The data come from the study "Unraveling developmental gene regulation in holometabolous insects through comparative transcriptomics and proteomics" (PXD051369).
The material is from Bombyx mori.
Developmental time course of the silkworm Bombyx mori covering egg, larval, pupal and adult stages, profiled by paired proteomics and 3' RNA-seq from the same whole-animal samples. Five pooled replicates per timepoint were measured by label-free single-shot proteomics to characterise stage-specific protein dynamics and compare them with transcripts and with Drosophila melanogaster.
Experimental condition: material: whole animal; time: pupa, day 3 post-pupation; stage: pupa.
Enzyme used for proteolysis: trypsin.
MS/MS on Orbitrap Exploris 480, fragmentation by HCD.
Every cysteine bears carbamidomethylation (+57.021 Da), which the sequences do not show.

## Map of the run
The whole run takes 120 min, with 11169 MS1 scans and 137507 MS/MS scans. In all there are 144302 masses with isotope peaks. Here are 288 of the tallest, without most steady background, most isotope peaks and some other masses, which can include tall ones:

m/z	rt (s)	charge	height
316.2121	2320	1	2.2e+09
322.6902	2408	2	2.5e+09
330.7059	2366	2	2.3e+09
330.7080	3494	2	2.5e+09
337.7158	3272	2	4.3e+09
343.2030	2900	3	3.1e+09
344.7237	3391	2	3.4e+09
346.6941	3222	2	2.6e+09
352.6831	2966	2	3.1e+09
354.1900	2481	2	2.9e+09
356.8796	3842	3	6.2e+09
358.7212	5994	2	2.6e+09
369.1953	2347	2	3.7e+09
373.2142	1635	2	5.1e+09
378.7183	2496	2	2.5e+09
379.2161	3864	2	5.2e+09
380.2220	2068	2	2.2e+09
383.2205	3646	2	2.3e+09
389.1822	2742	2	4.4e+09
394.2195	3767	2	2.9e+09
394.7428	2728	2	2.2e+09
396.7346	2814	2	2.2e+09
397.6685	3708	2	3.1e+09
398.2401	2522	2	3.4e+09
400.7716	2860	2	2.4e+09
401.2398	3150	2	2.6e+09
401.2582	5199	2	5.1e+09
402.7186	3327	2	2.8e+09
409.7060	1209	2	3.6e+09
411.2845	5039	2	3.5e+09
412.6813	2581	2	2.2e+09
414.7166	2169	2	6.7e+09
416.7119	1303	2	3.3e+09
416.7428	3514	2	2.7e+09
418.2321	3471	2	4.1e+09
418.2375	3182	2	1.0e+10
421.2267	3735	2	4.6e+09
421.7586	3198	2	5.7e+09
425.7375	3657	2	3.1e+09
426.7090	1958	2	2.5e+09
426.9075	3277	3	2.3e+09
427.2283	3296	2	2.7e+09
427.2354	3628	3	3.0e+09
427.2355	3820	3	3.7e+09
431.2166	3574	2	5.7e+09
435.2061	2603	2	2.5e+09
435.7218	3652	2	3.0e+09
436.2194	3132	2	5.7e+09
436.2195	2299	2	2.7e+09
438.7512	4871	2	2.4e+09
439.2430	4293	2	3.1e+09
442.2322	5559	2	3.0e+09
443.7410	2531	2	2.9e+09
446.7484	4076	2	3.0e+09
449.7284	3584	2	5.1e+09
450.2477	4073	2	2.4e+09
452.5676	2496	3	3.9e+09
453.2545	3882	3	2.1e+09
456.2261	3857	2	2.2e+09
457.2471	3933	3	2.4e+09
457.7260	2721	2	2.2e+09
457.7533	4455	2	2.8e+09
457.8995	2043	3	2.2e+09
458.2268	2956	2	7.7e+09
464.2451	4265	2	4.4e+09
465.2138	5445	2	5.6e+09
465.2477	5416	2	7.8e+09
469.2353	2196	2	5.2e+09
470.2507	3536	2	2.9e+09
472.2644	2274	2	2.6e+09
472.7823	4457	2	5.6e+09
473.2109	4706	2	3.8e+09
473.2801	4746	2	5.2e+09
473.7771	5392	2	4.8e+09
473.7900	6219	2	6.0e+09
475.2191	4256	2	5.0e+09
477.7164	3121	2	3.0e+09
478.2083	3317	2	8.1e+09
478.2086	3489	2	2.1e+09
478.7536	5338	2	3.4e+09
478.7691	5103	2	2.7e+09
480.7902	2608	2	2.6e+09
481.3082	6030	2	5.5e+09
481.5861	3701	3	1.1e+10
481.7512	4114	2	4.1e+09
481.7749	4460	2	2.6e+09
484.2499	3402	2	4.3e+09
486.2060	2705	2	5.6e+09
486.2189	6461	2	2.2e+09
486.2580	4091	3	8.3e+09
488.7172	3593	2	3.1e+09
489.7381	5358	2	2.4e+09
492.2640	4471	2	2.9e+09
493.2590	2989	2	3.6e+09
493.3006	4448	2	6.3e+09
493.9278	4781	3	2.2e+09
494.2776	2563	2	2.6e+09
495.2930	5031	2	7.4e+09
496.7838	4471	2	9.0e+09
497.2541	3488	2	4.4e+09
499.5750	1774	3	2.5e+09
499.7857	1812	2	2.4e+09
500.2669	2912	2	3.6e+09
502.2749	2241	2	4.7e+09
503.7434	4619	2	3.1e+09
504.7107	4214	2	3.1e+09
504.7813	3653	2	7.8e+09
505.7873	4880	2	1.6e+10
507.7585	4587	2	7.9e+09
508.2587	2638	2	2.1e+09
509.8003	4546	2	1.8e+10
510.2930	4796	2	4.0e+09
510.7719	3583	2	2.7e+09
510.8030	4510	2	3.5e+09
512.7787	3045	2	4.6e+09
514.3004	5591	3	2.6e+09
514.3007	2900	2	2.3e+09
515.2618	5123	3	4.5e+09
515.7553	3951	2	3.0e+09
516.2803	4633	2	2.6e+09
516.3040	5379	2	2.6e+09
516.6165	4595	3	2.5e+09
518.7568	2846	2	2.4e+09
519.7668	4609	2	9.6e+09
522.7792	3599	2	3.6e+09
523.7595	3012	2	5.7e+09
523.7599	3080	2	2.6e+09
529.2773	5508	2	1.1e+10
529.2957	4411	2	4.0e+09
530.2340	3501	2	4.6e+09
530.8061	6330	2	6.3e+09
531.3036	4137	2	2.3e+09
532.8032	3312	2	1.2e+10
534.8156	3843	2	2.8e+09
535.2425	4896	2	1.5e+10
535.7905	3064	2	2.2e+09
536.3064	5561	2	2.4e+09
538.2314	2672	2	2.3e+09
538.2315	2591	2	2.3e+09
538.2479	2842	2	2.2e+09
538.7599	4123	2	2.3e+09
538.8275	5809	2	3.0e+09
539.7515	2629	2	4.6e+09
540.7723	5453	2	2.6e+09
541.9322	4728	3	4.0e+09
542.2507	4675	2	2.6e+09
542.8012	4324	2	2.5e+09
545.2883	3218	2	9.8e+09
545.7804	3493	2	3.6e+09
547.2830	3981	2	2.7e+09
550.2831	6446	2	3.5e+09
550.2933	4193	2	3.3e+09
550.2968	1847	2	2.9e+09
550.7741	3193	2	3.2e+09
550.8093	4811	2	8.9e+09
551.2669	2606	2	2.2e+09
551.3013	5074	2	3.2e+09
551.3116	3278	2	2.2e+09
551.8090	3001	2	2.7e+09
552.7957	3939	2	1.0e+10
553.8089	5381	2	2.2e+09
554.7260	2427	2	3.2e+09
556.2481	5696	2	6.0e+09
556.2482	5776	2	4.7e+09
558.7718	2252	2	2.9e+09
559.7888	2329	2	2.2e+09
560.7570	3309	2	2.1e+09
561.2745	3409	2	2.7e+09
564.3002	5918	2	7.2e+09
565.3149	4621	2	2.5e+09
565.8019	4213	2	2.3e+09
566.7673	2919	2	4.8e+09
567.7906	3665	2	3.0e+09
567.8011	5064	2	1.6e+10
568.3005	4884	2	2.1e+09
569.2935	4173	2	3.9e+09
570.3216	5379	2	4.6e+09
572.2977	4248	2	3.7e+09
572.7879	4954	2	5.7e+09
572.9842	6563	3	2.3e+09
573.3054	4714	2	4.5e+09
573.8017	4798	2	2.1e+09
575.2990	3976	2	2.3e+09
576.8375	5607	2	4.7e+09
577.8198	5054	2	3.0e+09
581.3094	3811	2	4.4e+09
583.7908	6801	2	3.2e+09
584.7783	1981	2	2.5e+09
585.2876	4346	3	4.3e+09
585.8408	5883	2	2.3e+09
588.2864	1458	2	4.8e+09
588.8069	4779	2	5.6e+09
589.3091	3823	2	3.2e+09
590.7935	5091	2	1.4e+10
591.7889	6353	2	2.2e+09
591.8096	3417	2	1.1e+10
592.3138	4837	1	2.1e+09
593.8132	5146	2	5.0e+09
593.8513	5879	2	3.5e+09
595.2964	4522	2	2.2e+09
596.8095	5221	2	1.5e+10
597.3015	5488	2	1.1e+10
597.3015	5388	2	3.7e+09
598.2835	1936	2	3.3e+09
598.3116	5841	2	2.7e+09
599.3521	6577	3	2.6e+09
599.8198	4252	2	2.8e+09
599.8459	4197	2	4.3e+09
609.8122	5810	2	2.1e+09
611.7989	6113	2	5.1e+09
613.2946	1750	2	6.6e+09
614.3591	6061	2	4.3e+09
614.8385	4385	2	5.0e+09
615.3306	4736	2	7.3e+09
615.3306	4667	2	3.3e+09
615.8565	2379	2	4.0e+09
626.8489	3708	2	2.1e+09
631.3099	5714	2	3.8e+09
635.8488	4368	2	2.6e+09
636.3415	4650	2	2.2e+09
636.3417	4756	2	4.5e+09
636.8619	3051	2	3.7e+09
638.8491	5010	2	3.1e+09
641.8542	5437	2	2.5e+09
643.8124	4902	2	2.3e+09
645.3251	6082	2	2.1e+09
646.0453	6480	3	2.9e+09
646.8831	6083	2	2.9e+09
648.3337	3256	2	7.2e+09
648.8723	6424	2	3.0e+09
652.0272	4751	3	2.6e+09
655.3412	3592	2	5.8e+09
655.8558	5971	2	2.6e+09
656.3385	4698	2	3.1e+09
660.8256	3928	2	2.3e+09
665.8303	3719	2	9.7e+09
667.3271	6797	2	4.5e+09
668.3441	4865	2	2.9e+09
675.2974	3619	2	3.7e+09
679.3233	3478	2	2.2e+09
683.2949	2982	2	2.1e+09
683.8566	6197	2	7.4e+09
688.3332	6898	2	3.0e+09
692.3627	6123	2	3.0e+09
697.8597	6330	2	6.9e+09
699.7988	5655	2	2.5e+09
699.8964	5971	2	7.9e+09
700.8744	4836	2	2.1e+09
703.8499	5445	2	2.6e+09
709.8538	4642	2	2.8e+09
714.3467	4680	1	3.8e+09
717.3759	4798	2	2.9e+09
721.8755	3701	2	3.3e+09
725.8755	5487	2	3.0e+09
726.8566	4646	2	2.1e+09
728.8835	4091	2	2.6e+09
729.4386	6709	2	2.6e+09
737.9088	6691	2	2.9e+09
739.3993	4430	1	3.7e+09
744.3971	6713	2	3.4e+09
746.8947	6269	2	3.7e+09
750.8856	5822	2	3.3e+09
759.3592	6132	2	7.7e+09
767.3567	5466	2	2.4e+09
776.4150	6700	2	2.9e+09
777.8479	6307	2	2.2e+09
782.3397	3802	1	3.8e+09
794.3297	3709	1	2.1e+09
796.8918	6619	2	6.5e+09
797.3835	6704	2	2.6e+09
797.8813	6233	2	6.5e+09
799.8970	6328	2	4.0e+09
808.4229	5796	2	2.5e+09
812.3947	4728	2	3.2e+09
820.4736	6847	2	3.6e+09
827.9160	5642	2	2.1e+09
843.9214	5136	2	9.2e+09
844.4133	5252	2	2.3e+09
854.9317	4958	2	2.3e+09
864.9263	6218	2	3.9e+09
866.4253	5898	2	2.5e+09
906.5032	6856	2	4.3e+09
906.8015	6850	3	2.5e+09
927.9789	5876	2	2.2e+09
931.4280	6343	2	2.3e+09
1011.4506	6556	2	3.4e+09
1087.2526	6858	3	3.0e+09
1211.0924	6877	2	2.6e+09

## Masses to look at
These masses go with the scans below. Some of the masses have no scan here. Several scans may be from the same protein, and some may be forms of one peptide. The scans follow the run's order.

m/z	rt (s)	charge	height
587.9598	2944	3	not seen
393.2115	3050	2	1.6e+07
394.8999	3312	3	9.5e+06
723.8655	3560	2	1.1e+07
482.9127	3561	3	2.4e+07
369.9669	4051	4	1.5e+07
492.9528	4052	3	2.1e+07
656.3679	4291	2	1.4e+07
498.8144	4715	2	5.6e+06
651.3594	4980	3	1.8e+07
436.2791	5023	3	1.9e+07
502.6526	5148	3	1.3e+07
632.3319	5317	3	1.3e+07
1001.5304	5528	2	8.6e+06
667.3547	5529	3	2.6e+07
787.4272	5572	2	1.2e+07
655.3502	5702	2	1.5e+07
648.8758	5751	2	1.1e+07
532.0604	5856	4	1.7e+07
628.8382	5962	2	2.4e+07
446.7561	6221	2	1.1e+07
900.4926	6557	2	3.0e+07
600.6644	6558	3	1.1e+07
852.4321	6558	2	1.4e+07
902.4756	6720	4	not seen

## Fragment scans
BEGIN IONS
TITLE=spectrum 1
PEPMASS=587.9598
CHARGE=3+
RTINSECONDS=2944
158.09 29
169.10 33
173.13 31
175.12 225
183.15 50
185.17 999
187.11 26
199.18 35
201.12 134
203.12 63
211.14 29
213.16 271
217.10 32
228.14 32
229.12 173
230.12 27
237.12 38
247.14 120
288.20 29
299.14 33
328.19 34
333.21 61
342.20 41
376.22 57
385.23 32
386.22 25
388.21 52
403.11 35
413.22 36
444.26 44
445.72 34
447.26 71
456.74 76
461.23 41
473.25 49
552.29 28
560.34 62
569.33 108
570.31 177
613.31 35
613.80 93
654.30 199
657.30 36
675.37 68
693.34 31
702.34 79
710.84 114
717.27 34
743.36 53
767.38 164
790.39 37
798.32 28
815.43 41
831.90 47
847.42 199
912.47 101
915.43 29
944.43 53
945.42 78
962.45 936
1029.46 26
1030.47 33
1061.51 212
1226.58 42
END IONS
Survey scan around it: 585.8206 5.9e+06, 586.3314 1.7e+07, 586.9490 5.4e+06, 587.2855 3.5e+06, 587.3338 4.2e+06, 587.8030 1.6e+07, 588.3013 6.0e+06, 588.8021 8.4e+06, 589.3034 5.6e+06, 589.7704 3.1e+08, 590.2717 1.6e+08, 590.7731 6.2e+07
Candidate: VELISQSDDERESVR
How sure: 99%
From: Nuclear pore membrane glycoprotein 210 (A0A8R2R2V3)
Ion assignments:
158.09  y1-NH3+
175.12  y1+
201.12  a2+
229.12  b2+
237.12  y4-NH3++
342.20  b3+
388.21  y6++
445.72  y7++
654.30  y11++
710.84  y12++
767.38  y13++
831.90  y14++

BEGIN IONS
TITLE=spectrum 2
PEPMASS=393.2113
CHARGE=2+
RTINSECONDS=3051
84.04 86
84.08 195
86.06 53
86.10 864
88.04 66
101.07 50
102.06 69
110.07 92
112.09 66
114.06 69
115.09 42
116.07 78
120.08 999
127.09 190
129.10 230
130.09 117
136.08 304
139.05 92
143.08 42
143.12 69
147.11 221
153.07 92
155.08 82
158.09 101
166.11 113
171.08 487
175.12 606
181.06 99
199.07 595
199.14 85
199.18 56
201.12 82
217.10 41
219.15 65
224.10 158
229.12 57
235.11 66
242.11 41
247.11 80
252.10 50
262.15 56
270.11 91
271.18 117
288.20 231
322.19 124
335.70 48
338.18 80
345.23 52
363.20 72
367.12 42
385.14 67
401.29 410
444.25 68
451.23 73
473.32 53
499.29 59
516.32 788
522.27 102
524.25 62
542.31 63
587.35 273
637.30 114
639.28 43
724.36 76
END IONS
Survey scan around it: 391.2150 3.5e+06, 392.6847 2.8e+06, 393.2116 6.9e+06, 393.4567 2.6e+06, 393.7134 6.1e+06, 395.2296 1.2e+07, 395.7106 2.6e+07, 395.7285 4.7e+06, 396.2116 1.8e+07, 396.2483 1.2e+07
Candidate: [-17.0265]-QSADIIR
How sure: 99%
From: C2H2-type domain-containing protein (A0A8R2LTE4)
Ion assignments:
84.04  a1+
86.10  imm(L/I)
88.04  imm(D)
101.07  imm(Q)
112.09  imm(R-NH3)
158.09  y1-NH3+
171.08  a2+
175.12  y1+
181.06  b2-H2O+
199.07  b2+
201.12  internal DI-CO
229.12  internal DI
242.11  a3+
252.10  b3-H2O+
270.11  b3+
271.18  y2-NH3+
288.20  y2+
367.12  b4-H2O+
385.14  b4+
401.29  y3+
499.29  y4-NH3+
516.32  y4+
587.35  y5+

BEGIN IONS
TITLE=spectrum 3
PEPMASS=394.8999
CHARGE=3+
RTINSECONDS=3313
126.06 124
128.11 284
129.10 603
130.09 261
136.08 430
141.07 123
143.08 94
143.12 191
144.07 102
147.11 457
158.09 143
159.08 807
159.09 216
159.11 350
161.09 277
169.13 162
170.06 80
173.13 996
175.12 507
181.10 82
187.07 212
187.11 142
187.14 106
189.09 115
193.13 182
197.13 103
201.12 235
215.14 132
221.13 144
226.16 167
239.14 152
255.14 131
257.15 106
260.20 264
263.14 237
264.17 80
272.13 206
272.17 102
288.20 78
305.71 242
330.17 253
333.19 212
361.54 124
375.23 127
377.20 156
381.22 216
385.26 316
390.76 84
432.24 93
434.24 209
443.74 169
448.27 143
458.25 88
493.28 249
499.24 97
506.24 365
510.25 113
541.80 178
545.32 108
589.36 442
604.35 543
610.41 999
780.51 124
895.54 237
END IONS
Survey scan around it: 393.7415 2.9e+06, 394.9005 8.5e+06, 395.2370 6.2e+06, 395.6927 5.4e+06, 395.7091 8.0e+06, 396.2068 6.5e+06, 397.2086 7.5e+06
Candidate: TSVDGLPKPLR
How sure: 99%
From: Nuclear pore membrane glycoprotein 210 (A0A8R2R2V3)
Ion assignments:
158.09  y1-NH3+
161.09  a2+
175.12  y1+
189.09  b2+
193.13  y3++
272.13  internal VDG
288.20  y2+
305.71  y5++
385.26  y3+
390.76  y7++
448.27  y8++
610.41  y5+
780.51  y7+
895.54  y8+

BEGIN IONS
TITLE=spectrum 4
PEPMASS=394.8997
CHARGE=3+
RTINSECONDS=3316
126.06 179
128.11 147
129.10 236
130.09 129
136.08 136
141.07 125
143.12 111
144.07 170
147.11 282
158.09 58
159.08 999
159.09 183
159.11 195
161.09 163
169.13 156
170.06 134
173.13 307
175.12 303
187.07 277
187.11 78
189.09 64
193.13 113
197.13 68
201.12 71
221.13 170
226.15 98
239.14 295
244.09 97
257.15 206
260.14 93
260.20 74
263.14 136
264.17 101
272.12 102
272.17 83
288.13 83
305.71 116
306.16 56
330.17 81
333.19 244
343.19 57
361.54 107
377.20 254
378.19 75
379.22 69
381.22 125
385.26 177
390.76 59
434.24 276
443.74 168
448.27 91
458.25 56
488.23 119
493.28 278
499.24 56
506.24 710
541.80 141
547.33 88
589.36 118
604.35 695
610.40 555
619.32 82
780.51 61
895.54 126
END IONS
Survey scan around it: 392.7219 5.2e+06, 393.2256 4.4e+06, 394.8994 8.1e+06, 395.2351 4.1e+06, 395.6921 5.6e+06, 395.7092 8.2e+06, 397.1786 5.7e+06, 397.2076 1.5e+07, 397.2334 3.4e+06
Same precursor as scan 3 and at about the same time. The peaks in common include that scan's y3+, y3++, y5+, y5++, y7+, y7++, y8+ and y8++.
Candidate: TSVDGLPKPLR
How sure: 99%
From: Nuclear pore membrane glycoprotein 210 (A0A8R2R2V3)
Ion assignments:
158.09  y1-NH3+
161.09  a2+
175.12  y1+
189.09  b2+
193.13  y3++
305.71  y5++
385.26  y3+
390.76  y7++
448.27  y8++
610.40  y5+
780.51  y7+
895.54  y8+

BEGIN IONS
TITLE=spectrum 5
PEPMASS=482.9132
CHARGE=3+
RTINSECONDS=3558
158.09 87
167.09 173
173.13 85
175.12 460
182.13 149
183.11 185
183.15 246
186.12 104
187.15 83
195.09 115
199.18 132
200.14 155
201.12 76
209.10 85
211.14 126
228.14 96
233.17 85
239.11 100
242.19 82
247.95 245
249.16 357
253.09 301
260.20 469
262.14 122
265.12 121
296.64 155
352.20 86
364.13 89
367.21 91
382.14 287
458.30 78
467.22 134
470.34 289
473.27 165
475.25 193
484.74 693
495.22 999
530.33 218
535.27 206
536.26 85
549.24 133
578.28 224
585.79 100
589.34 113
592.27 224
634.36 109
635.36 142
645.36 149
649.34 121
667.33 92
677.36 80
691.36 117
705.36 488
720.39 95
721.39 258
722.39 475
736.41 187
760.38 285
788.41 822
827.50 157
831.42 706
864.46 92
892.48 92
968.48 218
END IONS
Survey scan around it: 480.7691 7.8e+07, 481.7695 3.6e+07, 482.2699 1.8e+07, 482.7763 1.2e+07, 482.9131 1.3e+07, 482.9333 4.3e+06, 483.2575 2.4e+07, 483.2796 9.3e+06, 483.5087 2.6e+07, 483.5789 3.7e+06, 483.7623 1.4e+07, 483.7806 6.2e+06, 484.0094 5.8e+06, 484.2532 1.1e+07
Candidate: LYTTHADDLLER
How sure: 99%
From: Nuclear pore membrane glycoprotein 210 (A0A8R2R2V3)
Ion assignments:
158.09  y1-NH3+
175.12  y1+
249.16  a2+
484.74  y8++
530.33  y4+
535.27  y9++
585.79  y10++
645.36  y5+
667.33  y11++
760.38  y6+
831.42  y7+
968.48  y8+
Looks chimeric with: INVHGGAVSLGHPIGMSGAR, charge 4, m/z 483.26; its peaks: b2+ 228.14, y6+ 578.28, b7+ 649.34, y7+ 691.36, y8+ 788.41

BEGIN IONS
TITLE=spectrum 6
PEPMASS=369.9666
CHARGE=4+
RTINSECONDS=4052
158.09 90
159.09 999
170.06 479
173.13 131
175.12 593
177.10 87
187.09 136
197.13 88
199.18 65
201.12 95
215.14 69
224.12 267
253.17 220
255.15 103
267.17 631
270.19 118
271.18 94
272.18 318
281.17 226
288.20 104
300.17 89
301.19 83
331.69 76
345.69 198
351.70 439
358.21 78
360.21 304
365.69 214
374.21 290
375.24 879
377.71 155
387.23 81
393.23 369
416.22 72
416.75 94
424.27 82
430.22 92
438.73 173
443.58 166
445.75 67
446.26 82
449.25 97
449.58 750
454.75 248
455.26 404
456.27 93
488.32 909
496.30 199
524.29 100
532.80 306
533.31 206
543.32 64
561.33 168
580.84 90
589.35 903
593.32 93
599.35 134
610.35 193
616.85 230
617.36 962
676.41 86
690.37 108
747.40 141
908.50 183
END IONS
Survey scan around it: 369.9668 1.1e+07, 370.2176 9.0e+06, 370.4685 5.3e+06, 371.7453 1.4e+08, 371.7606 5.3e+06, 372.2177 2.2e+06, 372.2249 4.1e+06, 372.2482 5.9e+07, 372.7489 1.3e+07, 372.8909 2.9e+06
Candidate: LWLRPGHELSIR
How sure: 99%
From: Nuclear pore membrane glycoprotein 210 (A0A8R2R2V3)
Ion assignments:
158.09  y1-NH3+
159.09  imm(W)
173.13  internal LS-CO
175.12  y1+
201.12  internal LS
270.19  y2-H2O+
271.18  y2-NH3+
272.18  a2+
288.20  y2+
300.17  b2+
358.21  y3-NH3+
375.24  y3+
377.71  y6++
393.23  y10+++
424.27  internal LRPG
445.75  y8-H2O++
454.75  y8++
455.26  y11+++
456.27  internal WLR
488.32  y4+
524.29  y9-NH3++
532.80  y9++
580.84  y10-NH3++
589.35  y10++
599.35  y5-H2O+
617.36  y5+
908.50  y8+

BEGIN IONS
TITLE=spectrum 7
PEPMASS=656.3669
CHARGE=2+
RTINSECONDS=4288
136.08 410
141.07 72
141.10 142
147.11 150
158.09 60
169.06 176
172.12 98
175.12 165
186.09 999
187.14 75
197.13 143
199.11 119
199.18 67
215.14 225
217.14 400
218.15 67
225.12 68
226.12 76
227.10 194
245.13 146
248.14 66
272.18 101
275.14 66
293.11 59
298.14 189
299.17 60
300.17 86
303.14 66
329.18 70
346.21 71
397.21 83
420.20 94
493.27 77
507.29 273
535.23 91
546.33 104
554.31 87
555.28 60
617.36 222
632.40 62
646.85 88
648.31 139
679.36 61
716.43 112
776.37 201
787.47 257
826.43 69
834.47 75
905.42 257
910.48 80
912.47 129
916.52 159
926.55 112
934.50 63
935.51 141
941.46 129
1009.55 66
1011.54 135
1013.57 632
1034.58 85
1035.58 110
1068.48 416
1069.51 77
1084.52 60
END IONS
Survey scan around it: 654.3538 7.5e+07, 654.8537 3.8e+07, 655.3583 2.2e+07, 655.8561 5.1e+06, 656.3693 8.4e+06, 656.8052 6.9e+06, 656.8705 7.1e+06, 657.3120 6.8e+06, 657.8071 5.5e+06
Candidate: ANIPEAVASIQAK
How sure: 99%
From: Nuclear pore membrane glycoprotein 210 (A0A8R2R2V3)
Ion assignments:
147.11  y1+
158.09  a2+
169.06  b2-NH3+
186.09  b2+
218.15  y2+
298.14  internal PEA
299.17  b3+
329.18  y3-NH3+
346.21  y3+
397.21  internal PEAV
507.29  y10++
546.33  y5+
555.28  internal PEAVAS
617.36  y6+
716.43  y7+
787.47  y8+
916.52  y9+
1013.57  y10+
Looks chimeric with: MLYEQIDNMR, charge 2, m/z 656.81; its peaks: y1+ 175.12, b2+ 245.13, y3+ 420.20, y4+ 535.23, y5+ 648.31, y6+ 776.37, y7+ 905.42, y8+ 1068.48

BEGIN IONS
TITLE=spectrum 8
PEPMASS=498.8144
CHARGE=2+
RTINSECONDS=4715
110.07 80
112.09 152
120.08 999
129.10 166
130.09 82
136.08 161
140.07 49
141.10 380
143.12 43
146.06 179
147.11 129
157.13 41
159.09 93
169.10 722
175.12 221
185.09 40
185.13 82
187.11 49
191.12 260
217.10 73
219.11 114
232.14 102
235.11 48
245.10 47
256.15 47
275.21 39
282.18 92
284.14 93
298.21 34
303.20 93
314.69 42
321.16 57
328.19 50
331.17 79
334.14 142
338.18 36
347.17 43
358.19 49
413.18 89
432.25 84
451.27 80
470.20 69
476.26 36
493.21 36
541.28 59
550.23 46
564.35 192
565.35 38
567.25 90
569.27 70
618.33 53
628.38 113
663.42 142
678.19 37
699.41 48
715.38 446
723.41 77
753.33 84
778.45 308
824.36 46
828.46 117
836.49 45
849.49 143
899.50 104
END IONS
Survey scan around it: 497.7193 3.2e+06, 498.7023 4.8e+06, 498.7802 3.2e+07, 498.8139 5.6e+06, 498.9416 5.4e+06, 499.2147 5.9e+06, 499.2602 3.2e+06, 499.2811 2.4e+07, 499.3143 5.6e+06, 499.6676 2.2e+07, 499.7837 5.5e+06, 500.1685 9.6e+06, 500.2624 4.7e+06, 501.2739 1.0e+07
Candidate: LALAPGSVLR
How sure: 90%
From: Nuclear pore membrane glycoprotein 210 (A0A8R2R2V3)
Ion assignments:
112.09  imm(R-NH3)
157.13  a2+
175.12  y1+
185.13  b2+
298.21  b3+
314.69  y6++
628.38  y6+
699.41  y7+

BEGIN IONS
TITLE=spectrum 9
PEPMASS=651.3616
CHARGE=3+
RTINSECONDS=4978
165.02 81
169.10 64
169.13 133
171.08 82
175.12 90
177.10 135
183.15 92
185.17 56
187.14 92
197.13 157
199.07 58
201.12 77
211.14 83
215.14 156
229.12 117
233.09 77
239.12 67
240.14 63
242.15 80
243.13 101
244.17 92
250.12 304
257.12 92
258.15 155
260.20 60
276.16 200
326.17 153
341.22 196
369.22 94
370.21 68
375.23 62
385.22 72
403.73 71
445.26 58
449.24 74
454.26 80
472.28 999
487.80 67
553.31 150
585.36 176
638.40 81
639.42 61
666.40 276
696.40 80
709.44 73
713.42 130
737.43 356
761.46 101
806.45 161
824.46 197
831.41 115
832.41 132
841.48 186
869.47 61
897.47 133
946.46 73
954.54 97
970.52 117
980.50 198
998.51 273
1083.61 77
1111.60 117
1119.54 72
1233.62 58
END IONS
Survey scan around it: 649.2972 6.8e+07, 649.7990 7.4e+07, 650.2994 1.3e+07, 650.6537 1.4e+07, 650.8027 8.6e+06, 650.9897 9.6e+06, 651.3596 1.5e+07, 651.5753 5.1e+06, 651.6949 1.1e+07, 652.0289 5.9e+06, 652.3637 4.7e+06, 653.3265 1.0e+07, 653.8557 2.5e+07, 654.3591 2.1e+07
Candidate: LDRPAIACTLQQIPVEK
How sure: 99%
From: Nuclear pore membrane glycoprotein 210 (A0A8R2R2V3)
Ion assignments:
169.10  internal PA
169.13  internal PV-CO
183.15  internal IP-CO
187.14  internal TL-CO
197.13  internal PV
201.12  a2+
211.14  internal IP
215.14  internal TL
229.12  b2+
242.15  internal LQ
257.12  internal QQ
258.15  y2-H2O+
276.16  y2+
326.17  internal PVE
369.22  b7++
370.21  internal LQQ
375.23  y3+
385.22  b3+
454.26  y4-H2O+
472.28  y4+
553.31  b5+
585.36  y5+
638.40  a6+
666.40  b6+
696.40  y6-NH3+
713.42  y6+
737.43  b7+
824.46  y7-NH3+
841.48  y7+
869.47  a8+
897.47  b8+
970.52  a9+
980.50  b9-H2O+
998.51  b9+
1083.61  a10+
1111.60  b10+

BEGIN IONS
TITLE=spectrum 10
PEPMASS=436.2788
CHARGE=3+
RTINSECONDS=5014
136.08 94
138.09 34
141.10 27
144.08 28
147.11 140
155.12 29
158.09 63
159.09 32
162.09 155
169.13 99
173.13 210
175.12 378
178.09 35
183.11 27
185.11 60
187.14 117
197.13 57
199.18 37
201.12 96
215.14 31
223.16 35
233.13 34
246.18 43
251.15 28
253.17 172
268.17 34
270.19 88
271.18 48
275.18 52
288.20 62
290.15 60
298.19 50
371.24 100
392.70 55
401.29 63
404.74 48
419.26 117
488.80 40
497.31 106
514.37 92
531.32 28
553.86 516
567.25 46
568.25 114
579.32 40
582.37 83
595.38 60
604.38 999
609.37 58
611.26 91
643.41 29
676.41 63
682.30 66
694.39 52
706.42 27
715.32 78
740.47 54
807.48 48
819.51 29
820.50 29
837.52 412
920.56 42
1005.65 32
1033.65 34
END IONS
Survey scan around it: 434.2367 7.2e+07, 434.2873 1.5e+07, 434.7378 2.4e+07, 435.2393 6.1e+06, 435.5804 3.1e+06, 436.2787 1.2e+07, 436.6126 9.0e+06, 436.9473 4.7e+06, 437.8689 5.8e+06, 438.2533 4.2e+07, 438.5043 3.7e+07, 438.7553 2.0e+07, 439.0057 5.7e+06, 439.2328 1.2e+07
Candidate: VTIRPPELIIR
How sure: 99%
From: Nuclear pore membrane glycoprotein 210 (A0A8R2R2V3)
Ion assignments:
158.09  y1-NH3+
173.13  a2+
175.12  y1+
183.11  b2-H2O+
187.14  internal TI-CO
197.13  internal TI-H2O
201.12  b2+
215.14  internal TI
270.19  y2-H2O+
271.18  y2-NH3+
275.18  b5-H2O++
288.20  y2+
371.24  internal TIR
401.29  y3+
419.26  y7++
488.80  y8-NH3++
497.31  y8++
514.37  y4+
553.86  y9++
595.38  y10-H2O++
604.38  y10++
643.41  y5+
740.47  y6+
819.51  y7-H2O+
820.50  y7-NH3+
837.52  y7+

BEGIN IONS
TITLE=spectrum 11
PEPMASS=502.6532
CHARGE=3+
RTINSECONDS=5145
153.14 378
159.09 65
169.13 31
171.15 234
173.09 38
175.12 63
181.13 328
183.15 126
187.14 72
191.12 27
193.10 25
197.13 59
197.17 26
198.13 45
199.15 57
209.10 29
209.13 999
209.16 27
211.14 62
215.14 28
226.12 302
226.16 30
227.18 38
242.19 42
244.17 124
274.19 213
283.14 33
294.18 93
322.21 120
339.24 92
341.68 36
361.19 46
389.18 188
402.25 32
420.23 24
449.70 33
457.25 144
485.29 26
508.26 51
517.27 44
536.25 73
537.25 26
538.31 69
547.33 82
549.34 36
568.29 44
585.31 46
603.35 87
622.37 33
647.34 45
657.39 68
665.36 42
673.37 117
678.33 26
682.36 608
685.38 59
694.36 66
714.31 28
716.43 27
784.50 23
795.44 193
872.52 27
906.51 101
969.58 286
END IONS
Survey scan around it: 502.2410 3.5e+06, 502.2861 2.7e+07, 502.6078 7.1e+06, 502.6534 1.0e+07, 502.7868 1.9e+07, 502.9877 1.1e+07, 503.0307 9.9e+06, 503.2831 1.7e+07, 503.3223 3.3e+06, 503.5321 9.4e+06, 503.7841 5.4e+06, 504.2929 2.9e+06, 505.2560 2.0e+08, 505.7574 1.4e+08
Candidate: VVPLKPGVITIDVR
How sure: 99%
From: Nuclear pore membrane glycoprotein 210 (A0A8R2R2V3)
Ion assignments:
171.15  a2+
175.12  y1+
181.13  b2-H2O+
199.15  b2+
274.19  y2+
339.24  internal PLK
485.29  y9++
549.34  y10++
603.35  y5+
716.43  y6+
872.52  y8+
969.58  y9+
Looks chimeric with: RPIGNFFGVDLNR, charge 3, m/z 502.27; its peaks: y3+ 402.25, y4+ 517.27, b5+ 538.31, y6+ 673.37, b6+ 685.38

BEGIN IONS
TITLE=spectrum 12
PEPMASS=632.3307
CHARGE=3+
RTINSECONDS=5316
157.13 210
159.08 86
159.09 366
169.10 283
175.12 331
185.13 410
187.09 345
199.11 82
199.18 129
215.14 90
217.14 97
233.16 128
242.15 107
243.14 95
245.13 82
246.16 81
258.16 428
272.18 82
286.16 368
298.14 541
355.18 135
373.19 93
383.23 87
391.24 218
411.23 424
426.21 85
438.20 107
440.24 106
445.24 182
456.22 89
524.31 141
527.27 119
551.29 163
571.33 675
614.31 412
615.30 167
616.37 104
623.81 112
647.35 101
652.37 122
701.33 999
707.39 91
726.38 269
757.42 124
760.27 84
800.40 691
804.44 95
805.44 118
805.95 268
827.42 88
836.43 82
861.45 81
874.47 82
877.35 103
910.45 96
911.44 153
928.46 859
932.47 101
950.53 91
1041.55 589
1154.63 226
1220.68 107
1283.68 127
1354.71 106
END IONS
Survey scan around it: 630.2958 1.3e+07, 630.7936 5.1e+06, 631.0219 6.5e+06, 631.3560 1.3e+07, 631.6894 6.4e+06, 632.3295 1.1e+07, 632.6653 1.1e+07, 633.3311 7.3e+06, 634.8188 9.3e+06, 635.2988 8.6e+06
Candidate: VWSAPAELLQVSSSGHAR
How sure: 99%
From: Nuclear pore membrane glycoprotein 210 (A0A8R2R2V3)
Ion assignments:
159.08  internal SA
159.09  imm(W)
169.10  internal AP
175.12  y1+
215.14  internal EL-CO
242.15  internal LQ
243.14  internal EL
246.16  y2+
258.16  a2+
286.16  b2+
298.14  internal PAE
355.18  b3-H2O+
373.19  b3+
411.23  internal PAEL
426.21  b4-H2O+
440.24  y4+
456.22  y9-NH3++
524.31  internal PAELL
527.27  y5+
614.31  y6+
652.37  internal PAELLQ
701.33  y7+
726.38  y14++
800.40  y8+
836.43  b8-H2O+
910.45  y9-H2O+
911.44  y9-NH3+
928.46  y9+
1041.55  y10+
1154.63  y11+
1283.68  y12+
1354.71  y13+

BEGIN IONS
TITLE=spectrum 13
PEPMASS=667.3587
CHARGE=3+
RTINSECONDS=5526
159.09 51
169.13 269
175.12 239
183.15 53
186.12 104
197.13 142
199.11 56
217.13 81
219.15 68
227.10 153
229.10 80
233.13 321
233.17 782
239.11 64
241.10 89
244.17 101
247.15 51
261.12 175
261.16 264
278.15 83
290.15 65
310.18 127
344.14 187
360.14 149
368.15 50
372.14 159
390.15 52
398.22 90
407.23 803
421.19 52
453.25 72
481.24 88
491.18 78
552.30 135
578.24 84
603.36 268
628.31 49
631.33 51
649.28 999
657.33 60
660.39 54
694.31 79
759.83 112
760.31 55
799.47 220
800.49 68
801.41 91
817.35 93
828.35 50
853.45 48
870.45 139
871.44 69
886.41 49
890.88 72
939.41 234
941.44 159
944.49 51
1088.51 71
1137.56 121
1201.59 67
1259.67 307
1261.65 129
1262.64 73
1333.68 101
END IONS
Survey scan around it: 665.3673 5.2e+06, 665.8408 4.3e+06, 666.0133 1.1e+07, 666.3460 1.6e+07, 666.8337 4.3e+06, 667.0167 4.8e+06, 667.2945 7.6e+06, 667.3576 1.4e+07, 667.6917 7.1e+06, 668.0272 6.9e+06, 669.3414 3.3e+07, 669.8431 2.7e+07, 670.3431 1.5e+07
Candidate: LFIETHPEYAPVPVPYK
How sure: 90%
From: Nuclear pore membrane glycoprotein 210 (A0A8R2R2V3)
Ion assignments:
233.17  a2+
261.16  b2+
310.18  y2+
407.23  y3+
481.24  internal IETH
603.36  y5+
657.33  internal PEYAPV
799.47  y7+
1201.59  b10+
1259.67  y11+

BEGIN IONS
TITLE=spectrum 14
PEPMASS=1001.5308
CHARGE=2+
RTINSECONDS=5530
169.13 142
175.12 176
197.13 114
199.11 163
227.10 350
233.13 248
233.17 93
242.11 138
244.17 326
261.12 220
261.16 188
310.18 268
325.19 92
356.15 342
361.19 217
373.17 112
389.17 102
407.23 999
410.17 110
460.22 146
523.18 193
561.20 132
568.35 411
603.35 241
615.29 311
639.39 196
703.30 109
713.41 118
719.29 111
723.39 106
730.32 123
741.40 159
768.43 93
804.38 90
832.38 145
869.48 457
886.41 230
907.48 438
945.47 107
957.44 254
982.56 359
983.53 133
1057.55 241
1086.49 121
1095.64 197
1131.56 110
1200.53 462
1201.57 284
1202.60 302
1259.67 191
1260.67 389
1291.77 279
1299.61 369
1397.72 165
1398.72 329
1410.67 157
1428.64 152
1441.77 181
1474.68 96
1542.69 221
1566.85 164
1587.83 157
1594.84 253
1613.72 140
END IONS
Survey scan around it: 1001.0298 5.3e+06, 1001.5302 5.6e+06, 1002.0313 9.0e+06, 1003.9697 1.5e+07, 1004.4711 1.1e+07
Candidate: LFIETHPEYAPVPVPYK selected as M+2
How sure: 55%
From: Nuclear pore membrane glycoprotein 210 (A0A8R2R2V3), if the peptide is right
Ion assignments:
233.17  a2+
261.16  b2+
310.18  y2+
407.23  y3+
603.35  y5+
723.39  b6-H2O+
741.40  b6+
1259.67  y11+
1260.67  y11+ M+1
1397.72  b12+
1398.72  b12+ M+1

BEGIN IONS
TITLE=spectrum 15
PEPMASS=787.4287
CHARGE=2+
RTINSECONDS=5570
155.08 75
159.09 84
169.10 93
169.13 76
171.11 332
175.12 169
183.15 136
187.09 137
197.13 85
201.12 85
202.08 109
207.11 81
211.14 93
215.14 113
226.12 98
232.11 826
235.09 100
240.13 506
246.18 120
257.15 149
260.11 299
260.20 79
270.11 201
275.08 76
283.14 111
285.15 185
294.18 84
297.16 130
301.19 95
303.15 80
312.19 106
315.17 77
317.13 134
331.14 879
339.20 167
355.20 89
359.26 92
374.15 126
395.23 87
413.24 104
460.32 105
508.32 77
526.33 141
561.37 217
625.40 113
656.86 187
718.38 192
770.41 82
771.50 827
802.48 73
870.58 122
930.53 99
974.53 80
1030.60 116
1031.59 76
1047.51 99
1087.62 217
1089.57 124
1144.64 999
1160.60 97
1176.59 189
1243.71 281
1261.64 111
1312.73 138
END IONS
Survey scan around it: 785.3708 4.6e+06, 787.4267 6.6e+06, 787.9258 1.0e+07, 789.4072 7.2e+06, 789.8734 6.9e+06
Candidate: AVCVGGCVPITTLVK
How sure: 99%
From: Nuclear pore membrane glycoprotein 210 (A0A8R2R2V3)
Ion assignments:
171.11  b2+
246.18  y2+
275.08  internal GGC
294.18  internal PIT-H2O
303.15  a3+
312.19  internal PIT
317.13  internal CVG
331.14  b3+
359.26  y3+
374.15  internal CVGG
413.24  internal PITT
460.32  y4+
526.33  internal PITTL
561.37  y5+
625.40  internal PITTLV
771.50  y7+
870.58  y8+
1030.60  y9+
1087.62  y10+
1144.64  y11+
1243.71  y12+

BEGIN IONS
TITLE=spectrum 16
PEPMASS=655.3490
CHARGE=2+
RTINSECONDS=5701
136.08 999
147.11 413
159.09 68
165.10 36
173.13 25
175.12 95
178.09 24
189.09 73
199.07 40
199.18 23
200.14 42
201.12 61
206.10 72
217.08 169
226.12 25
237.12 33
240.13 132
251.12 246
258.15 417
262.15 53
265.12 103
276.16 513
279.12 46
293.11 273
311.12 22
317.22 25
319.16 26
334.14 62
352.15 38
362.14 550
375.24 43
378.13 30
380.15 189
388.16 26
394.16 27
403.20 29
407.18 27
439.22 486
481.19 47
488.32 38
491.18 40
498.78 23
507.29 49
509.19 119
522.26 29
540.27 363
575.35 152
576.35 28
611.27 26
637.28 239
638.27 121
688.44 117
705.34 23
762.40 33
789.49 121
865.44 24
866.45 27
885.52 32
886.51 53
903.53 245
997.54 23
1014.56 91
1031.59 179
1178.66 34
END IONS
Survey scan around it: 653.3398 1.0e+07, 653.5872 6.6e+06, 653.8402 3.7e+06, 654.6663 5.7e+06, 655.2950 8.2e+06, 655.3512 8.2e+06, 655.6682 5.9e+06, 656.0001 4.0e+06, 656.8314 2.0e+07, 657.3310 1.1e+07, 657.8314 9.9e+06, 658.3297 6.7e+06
Candidate: MFQNTLSLLSR
How sure: 99%
From: C2H2-type domain-containing protein (A0A8R2LTE4)
Ion assignments:
175.12  y1+
251.12  a2+
262.15  y2+
279.12  b2+
375.24  y3+
407.18  b3+
488.32  y4+
507.29  y9-H2O++
575.35  y5+
688.44  y6+
789.49  y7+
885.52  y8-H2O+
886.51  y8-NH3+
903.53  y8+
1014.56  y9-NH3+
1031.59  y9+
1178.66  y10+

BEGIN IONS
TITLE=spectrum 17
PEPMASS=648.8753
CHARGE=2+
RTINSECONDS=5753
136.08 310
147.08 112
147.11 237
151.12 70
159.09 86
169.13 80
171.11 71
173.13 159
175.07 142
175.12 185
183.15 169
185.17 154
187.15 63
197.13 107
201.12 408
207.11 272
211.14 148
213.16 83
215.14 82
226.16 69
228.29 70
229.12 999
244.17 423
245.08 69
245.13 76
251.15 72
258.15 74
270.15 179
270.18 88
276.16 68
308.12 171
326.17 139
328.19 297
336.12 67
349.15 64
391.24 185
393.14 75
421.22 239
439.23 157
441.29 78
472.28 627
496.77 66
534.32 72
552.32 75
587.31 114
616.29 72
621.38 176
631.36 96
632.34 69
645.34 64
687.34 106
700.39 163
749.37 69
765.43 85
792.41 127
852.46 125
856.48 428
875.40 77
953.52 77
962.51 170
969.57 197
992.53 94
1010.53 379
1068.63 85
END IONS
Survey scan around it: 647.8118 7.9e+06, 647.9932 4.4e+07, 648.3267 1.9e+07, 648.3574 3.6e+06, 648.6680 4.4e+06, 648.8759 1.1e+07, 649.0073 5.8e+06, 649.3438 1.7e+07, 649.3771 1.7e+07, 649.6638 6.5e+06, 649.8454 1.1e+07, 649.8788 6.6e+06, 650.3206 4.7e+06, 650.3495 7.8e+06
Candidate: VEVLGVLDPVEK
How sure: 99%
From: C2H2-type domain-containing protein (A0A8R2LTE4)
Ion assignments:
147.11  y1+
201.12  a2+
229.12  b2+
258.15  y2-H2O+
270.18  internal VLG
276.16  y2+
326.17  internal LDP
328.19  b3+
472.28  y4+
587.31  y5+
700.39  y6+
856.48  y8+
969.57  y9+
1068.63  y10+
Looks chimeric with: SSIGTSFNLFPK, charge 2, m/z 649.34; its peaks: b2+ 175.07, y2+ 244.17, y3+ 391.24, y6+ 765.43, y7+ 852.46, y8+ 953.52, y9+ 1010.53

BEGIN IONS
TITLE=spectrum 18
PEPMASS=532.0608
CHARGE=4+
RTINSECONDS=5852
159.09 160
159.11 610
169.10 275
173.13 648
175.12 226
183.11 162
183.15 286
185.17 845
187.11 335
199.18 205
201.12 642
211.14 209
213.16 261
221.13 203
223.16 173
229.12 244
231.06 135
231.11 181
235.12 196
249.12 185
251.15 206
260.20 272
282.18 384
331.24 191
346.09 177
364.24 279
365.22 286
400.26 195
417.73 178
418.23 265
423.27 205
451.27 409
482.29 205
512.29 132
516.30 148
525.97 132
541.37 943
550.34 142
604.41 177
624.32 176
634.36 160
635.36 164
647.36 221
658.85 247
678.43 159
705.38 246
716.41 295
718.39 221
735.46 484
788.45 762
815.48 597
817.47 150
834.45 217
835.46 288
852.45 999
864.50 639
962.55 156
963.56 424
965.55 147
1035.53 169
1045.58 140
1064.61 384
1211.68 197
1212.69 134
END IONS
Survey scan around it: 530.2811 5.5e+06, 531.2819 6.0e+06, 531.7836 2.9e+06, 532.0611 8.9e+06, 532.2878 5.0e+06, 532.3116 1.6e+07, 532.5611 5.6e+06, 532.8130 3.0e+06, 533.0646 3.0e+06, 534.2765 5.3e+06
Candidate: VSLLHPPAVFTVEGHPLALK
How sure: 99%
From: Nuclear pore membrane glycoprotein 210 (A0A8R2R2V3)
Ion assignments:
159.11  a2+
169.10  b2-H2O+
187.11  b2+
260.20  y2+
282.18  b3-H2O+
331.24  y3+
364.24  internal LLH
365.22  internal PPAV
451.27  internal SLLH
482.29  y9++
512.29  internal PPAVF
525.97  y15+++
541.37  y5+
550.34  b5+
678.43  y6+
735.46  y7+
788.45  y15++
815.48  b8+
864.50  y8+
963.56  y9+
1064.61  y10+
1211.68  y11+

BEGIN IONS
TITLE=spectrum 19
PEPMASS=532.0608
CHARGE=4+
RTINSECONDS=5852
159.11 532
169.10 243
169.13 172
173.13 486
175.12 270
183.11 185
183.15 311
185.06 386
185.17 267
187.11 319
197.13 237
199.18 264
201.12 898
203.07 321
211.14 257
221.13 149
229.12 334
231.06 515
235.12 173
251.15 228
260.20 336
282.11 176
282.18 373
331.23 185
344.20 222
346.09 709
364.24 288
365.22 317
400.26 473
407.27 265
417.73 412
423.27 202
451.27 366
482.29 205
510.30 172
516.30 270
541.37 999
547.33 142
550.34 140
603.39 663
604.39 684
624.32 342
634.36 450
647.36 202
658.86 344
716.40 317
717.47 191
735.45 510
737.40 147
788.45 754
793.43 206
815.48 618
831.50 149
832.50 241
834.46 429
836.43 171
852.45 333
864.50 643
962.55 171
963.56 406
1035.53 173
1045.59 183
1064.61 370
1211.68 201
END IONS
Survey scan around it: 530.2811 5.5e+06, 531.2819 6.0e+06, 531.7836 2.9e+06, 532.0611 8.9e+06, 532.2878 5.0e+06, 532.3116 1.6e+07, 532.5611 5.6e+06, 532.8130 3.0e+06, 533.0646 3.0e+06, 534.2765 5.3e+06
The same precursor as scan 18 and at about the same time. The peaks in common include that scan's y5+, y7+, y8+, y9+, y9++, y10+, y11+ and y15++.
Candidate: VSLLHPPAVFTVEGHPLALK
How sure: 99%
From: Nuclear pore membrane glycoprotein 210 (A0A8R2R2V3)
Ion assignments:
159.11  a2+
169.10  b2-H2O+
187.11  b2+
260.20  y2+
282.18  b3-H2O+
331.23  y3+
364.24  internal LLH
365.22  internal PPAV
451.27  internal SLLH
482.29  y9++
541.37  y5+
550.34  b5+
735.45  y7+
788.45  y15++
815.48  b8+
864.50  y8+
963.56  y9+
1064.61  y10+
1211.68  y11+

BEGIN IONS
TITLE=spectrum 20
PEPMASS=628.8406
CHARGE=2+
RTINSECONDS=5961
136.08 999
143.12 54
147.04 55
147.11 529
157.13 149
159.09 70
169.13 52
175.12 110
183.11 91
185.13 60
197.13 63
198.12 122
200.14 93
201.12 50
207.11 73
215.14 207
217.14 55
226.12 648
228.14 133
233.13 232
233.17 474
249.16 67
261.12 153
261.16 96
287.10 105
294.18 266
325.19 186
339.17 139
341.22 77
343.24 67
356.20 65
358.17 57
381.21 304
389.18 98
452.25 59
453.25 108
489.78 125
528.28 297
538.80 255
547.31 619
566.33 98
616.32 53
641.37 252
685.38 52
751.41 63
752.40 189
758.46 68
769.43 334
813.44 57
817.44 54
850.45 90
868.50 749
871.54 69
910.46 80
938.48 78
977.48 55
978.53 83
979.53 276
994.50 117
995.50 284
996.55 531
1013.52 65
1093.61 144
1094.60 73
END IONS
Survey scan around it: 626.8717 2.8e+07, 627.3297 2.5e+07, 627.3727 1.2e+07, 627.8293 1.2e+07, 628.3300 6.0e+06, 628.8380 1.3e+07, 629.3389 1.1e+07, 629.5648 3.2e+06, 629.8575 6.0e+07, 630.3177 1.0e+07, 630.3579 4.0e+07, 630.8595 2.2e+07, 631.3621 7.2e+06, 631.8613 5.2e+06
Candidate: YPQVQLFSFK
How sure: 99%
From: Nuclear pore membrane glycoprotein 210 (A0A8R2R2V3)
Ion assignments:
136.08  imm(Y)
147.11  y1+
198.12  internal PQ-CO
200.14  internal QV-CO
226.12  internal PQ
228.14  internal QV
233.13  a2+
233.17  internal LF-CO
261.12  b2+
261.16  internal LF
294.18  y2+
325.19  internal PQV
341.22  internal VQL
356.20  internal QVQ
381.21  y3+
453.25  internal PQVQ
489.78  y8-H2O++
528.28  y4+
538.80  y9-NH3++
547.31  y9++
566.33  internal PQVQL
641.37  y5+
751.41  y6-H2O+
752.40  y6-NH3+
769.43  y6+
868.50  y7+
979.53  y8-NH3+
996.55  y8+
1093.61  y9+

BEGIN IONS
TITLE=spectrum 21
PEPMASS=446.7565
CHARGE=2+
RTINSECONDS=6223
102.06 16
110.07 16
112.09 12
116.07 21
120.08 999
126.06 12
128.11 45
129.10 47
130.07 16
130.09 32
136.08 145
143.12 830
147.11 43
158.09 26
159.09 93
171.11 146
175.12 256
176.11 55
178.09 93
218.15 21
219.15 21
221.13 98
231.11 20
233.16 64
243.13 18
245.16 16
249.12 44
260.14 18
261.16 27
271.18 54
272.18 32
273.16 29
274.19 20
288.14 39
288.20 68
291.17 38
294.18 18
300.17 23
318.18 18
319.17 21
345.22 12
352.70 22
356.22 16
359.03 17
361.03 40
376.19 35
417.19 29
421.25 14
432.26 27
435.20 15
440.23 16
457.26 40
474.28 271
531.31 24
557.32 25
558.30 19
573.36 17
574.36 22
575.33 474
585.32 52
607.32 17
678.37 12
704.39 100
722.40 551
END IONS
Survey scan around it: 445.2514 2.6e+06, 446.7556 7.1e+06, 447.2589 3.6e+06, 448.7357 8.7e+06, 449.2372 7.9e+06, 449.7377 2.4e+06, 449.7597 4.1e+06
Candidate: GLFTWLR
How sure: 85%
From: C2H2-type domain-containing protein (A0A8R2LTE4)
Ion assignments:
112.09  imm(R-NH3)
120.08  imm(F)
143.12  a2+
158.09  y1-NH3+
159.09  imm(W)
171.11  b2+
175.12  y1+
221.13  internal FT-CO
231.11  internal FT-H2O
233.16  internal LF-CO
249.12  internal FT
260.14  internal TW-CO
261.16  internal LF
271.18  y2-NH3+
288.14  internal TW
288.20  y2+
300.17  b3-H2O+
318.18  b3+
352.70  y5-H2O++
417.19  internal FTW-H2O
435.20  internal FTW
457.26  y3-NH3+
474.28  y3+
557.32  y4-H2O+
558.30  y4-NH3+
575.33  y4+
704.39  y5-H2O+
722.40  y5+

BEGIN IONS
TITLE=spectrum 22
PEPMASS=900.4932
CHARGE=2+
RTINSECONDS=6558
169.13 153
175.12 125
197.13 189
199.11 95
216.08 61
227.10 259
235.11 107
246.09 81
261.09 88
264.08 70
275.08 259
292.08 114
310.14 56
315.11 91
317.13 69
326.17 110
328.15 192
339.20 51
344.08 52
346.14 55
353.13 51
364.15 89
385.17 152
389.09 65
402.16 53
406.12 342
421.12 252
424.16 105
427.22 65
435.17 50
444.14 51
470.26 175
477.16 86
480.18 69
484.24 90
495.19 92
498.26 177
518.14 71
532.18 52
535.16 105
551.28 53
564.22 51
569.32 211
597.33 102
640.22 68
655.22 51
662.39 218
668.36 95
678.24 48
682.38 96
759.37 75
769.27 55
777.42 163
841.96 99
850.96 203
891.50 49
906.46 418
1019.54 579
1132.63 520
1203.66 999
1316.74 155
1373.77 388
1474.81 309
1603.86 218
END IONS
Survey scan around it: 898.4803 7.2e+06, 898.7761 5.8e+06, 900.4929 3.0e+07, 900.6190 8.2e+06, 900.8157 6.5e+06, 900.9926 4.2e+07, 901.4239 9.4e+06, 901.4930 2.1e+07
Candidate: VPETGIALLEDSTSLVR
How sure: 99%
From: Nuclear pore membrane glycoprotein 210 (A0A8R2R2V3)
Ion assignments:
169.13  a2+
175.12  y1+
197.13  b2+
199.11  internal PE-CO
227.10  internal PE
310.14  internal PET-H2O
326.17  b3+
328.15  internal PET
385.17  internal PETG
427.22  b4+
484.24  b5+
498.26  internal PETGI
597.33  b6+
662.39  y6+
668.36  b7+
777.42  y7+
841.96  y16-H2O++
850.96  y16++
891.50  precursor-H2O++
906.46  y8+
1019.54  y9+
1132.63  y10+
1203.66  y11+
1316.74  y12+
1373.77  y13+
1474.81  y14+
1603.86  y15+

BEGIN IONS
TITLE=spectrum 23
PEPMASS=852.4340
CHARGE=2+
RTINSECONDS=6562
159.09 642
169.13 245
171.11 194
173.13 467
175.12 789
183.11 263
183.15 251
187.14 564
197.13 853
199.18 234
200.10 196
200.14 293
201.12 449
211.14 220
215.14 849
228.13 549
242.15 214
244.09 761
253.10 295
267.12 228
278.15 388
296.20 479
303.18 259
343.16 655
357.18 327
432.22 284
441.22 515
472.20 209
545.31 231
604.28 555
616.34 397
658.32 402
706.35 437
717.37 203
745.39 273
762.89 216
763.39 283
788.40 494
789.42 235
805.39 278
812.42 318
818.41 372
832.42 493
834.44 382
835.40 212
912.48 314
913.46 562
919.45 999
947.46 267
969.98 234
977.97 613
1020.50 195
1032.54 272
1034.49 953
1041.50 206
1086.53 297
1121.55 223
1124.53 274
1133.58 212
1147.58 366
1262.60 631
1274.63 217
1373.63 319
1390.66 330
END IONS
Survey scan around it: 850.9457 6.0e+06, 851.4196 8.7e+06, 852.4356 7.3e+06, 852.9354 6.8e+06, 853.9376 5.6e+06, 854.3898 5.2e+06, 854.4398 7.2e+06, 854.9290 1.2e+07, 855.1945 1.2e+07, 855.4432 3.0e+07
Candidate: LTVQDISETLYYMK
How sure: 99%
From: Nuclear pore membrane glycoprotein 210 (A0A8R2R2V3)
Ion assignments:
187.14  a2+
197.13  b2-H2O+
215.14  b2+
278.15  y2+
296.20  b3-H2O+
343.16  internal VQD
357.18  internal QDI
441.22  y3+
604.28  y4+
717.37  y5+
818.41  y6+
947.46  y7+
1034.49  y8+
1147.58  y9+
1262.60  y10+
1373.63  y11-NH3+
1390.66  y11+

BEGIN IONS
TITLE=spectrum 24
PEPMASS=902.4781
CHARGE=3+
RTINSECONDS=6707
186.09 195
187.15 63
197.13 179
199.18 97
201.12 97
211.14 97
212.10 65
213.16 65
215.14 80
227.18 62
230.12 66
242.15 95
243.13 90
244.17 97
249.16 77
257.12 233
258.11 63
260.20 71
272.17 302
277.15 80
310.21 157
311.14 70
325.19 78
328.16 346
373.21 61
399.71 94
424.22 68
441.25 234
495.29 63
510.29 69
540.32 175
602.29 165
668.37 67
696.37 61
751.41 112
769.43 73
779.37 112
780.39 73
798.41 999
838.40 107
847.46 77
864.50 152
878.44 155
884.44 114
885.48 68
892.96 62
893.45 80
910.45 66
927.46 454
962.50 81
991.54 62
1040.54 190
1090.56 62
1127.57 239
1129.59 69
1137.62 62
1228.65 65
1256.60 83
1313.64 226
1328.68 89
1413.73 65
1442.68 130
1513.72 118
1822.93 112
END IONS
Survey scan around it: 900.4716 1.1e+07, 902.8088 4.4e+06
Candidate: NAAALVGATLPVLAEGESLEPVSNEPR selected as M+1
How sure: 99%
From: Nuclear pore membrane glycoprotein 210 (A0A8R2R2V3)
Ion assignments:
186.09  b2+
187.15  internal TL-CO
197.13  internal PV
201.12  internal SL
211.14  internal LP
212.10  internal GAT-H2O
213.16  internal LV
215.14  internal TL
230.12  internal GAT
243.13  internal LE
257.12  b3+
258.11  internal AEG
272.17  y2+
310.21  internal LPV
311.14  b4-NH3+
328.16  b4+
399.71  y7++
424.22  b5-NH3+
441.25  b5+
540.32  b6+
602.29  y5+
668.37  b8+
751.41  b9-H2O+
769.43  b9+
798.41  y7+
864.50  b10-H2O+
927.46  y8+
1040.54  y9+
1127.57  y10+
1256.60  y11+
1313.64  y12+
1442.68  y13+
1513.72  y14+
1822.93  y17+

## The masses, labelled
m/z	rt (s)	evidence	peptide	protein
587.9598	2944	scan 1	VELISQSDDERESVR	Nuclear pore membrane glycoprotein 210 (A0A8R2R2V3)
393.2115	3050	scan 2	[-17.0265]-QSADIIR	C2H2-type domain-containing protein (A0A8R2LTE4)
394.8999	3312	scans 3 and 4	TSVDGLPKPLR	Nuclear pore membrane glycoprotein 210 (A0A8R2R2V3)
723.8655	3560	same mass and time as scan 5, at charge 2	LYTTHADDLLER	Nuclear pore membrane glycoprotein 210 (A0A8R2R2V3)
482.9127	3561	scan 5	LYTTHADDLLER	Nuclear pore membrane glycoprotein 210 (A0A8R2R2V3)
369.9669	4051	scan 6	LWLRPGHELSIR	Nuclear pore membrane glycoprotein 210 (A0A8R2R2V3)
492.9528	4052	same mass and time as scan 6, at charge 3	LWLRPGHELSIR	Nuclear pore membrane glycoprotein 210 (A0A8R2R2V3)
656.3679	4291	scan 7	ANIPEAVASIQAK	Nuclear pore membrane glycoprotein 210 (A0A8R2R2V3)
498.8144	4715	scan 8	LALAPGSVLR	Nuclear pore membrane glycoprotein 210 (A0A8R2R2V3)
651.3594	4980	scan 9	LDRPAIACTLQQIPVEK	Nuclear pore membrane glycoprotein 210 (A0A8R2R2V3)
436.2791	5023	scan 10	VTIRPPELIIR	Nuclear pore membrane glycoprotein 210 (A0A8R2R2V3)
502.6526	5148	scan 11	VVPLKPGVITIDVR	Nuclear pore membrane glycoprotein 210 (A0A8R2R2V3)
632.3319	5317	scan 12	VWSAPAELLQVSSSGHAR	Nuclear pore membrane glycoprotein 210 (A0A8R2R2V3)
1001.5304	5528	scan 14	LFIETHPEYAPVPVPYK selected as M+2 (uncertain)	Nuclear pore membrane glycoprotein 210 (A0A8R2R2V3), if the peptide is right
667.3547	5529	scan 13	LFIETHPEYAPVPVPYK	Nuclear pore membrane glycoprotein 210 (A0A8R2R2V3)
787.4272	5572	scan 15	AVCVGGCVPITTLVK	Nuclear pore membrane glycoprotein 210 (A0A8R2R2V3)
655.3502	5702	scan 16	MFQNTLSLLSR	C2H2-type domain-containing protein (A0A8R2LTE4)
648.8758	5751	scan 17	VEVLGVLDPVEK	C2H2-type domain-containing protein (A0A8R2LTE4)
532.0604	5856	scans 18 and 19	VSLLHPPAVFTVEGHPLALK	Nuclear pore membrane glycoprotein 210 (A0A8R2R2V3)
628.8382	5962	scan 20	YPQVQLFSFK	Nuclear pore membrane glycoprotein 210 (A0A8R2R2V3)
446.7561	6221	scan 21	GLFTWLR	C2H2-type domain-containing protein (A0A8R2LTE4)
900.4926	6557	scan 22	VPETGIALLEDSTSLVR	Nuclear pore membrane glycoprotein 210 (A0A8R2R2V3)
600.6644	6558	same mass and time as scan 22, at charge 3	VPETGIALLEDSTSLVR	Nuclear pore membrane glycoprotein 210 (A0A8R2R2V3)
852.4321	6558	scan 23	LTVQDISETLYYMK	Nuclear pore membrane glycoprotein 210 (A0A8R2R2V3)
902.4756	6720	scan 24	NAAALVGATLPVLAEGESLEPVSNEPR selected as M+1	Nuclear pore membrane glycoprotein 210 (A0A8R2R2V3)

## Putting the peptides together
- Scans 1, 3, 4, 5, 6, 7, 8, 9, 10, 11, 12, 13, 15, 18, 19, 20, 22, 23 and 24: 17 peptides of Nuclear pore membrane glycoprotein 210 (A0A8R2R2V3). These scans cover residues 260-290, 323-333, 497-514, 613-639, 654-663, 672-686, 715-726, 764-780, 800-812, 906-920, 1114-1125, 1135-1148, 1175-1185, 1190-1199, 1400-1416 and 1527-1546 of its 1709 residues. Scan 14 may belong here too.
- Scans 2, 16, 17 and 21: 4 peptides of C2H2-type domain-containing protein (A0A8R2LTE4). These scans cover residues 105-111, 498-504, 546-557 and 643-653 of its 1295 residues.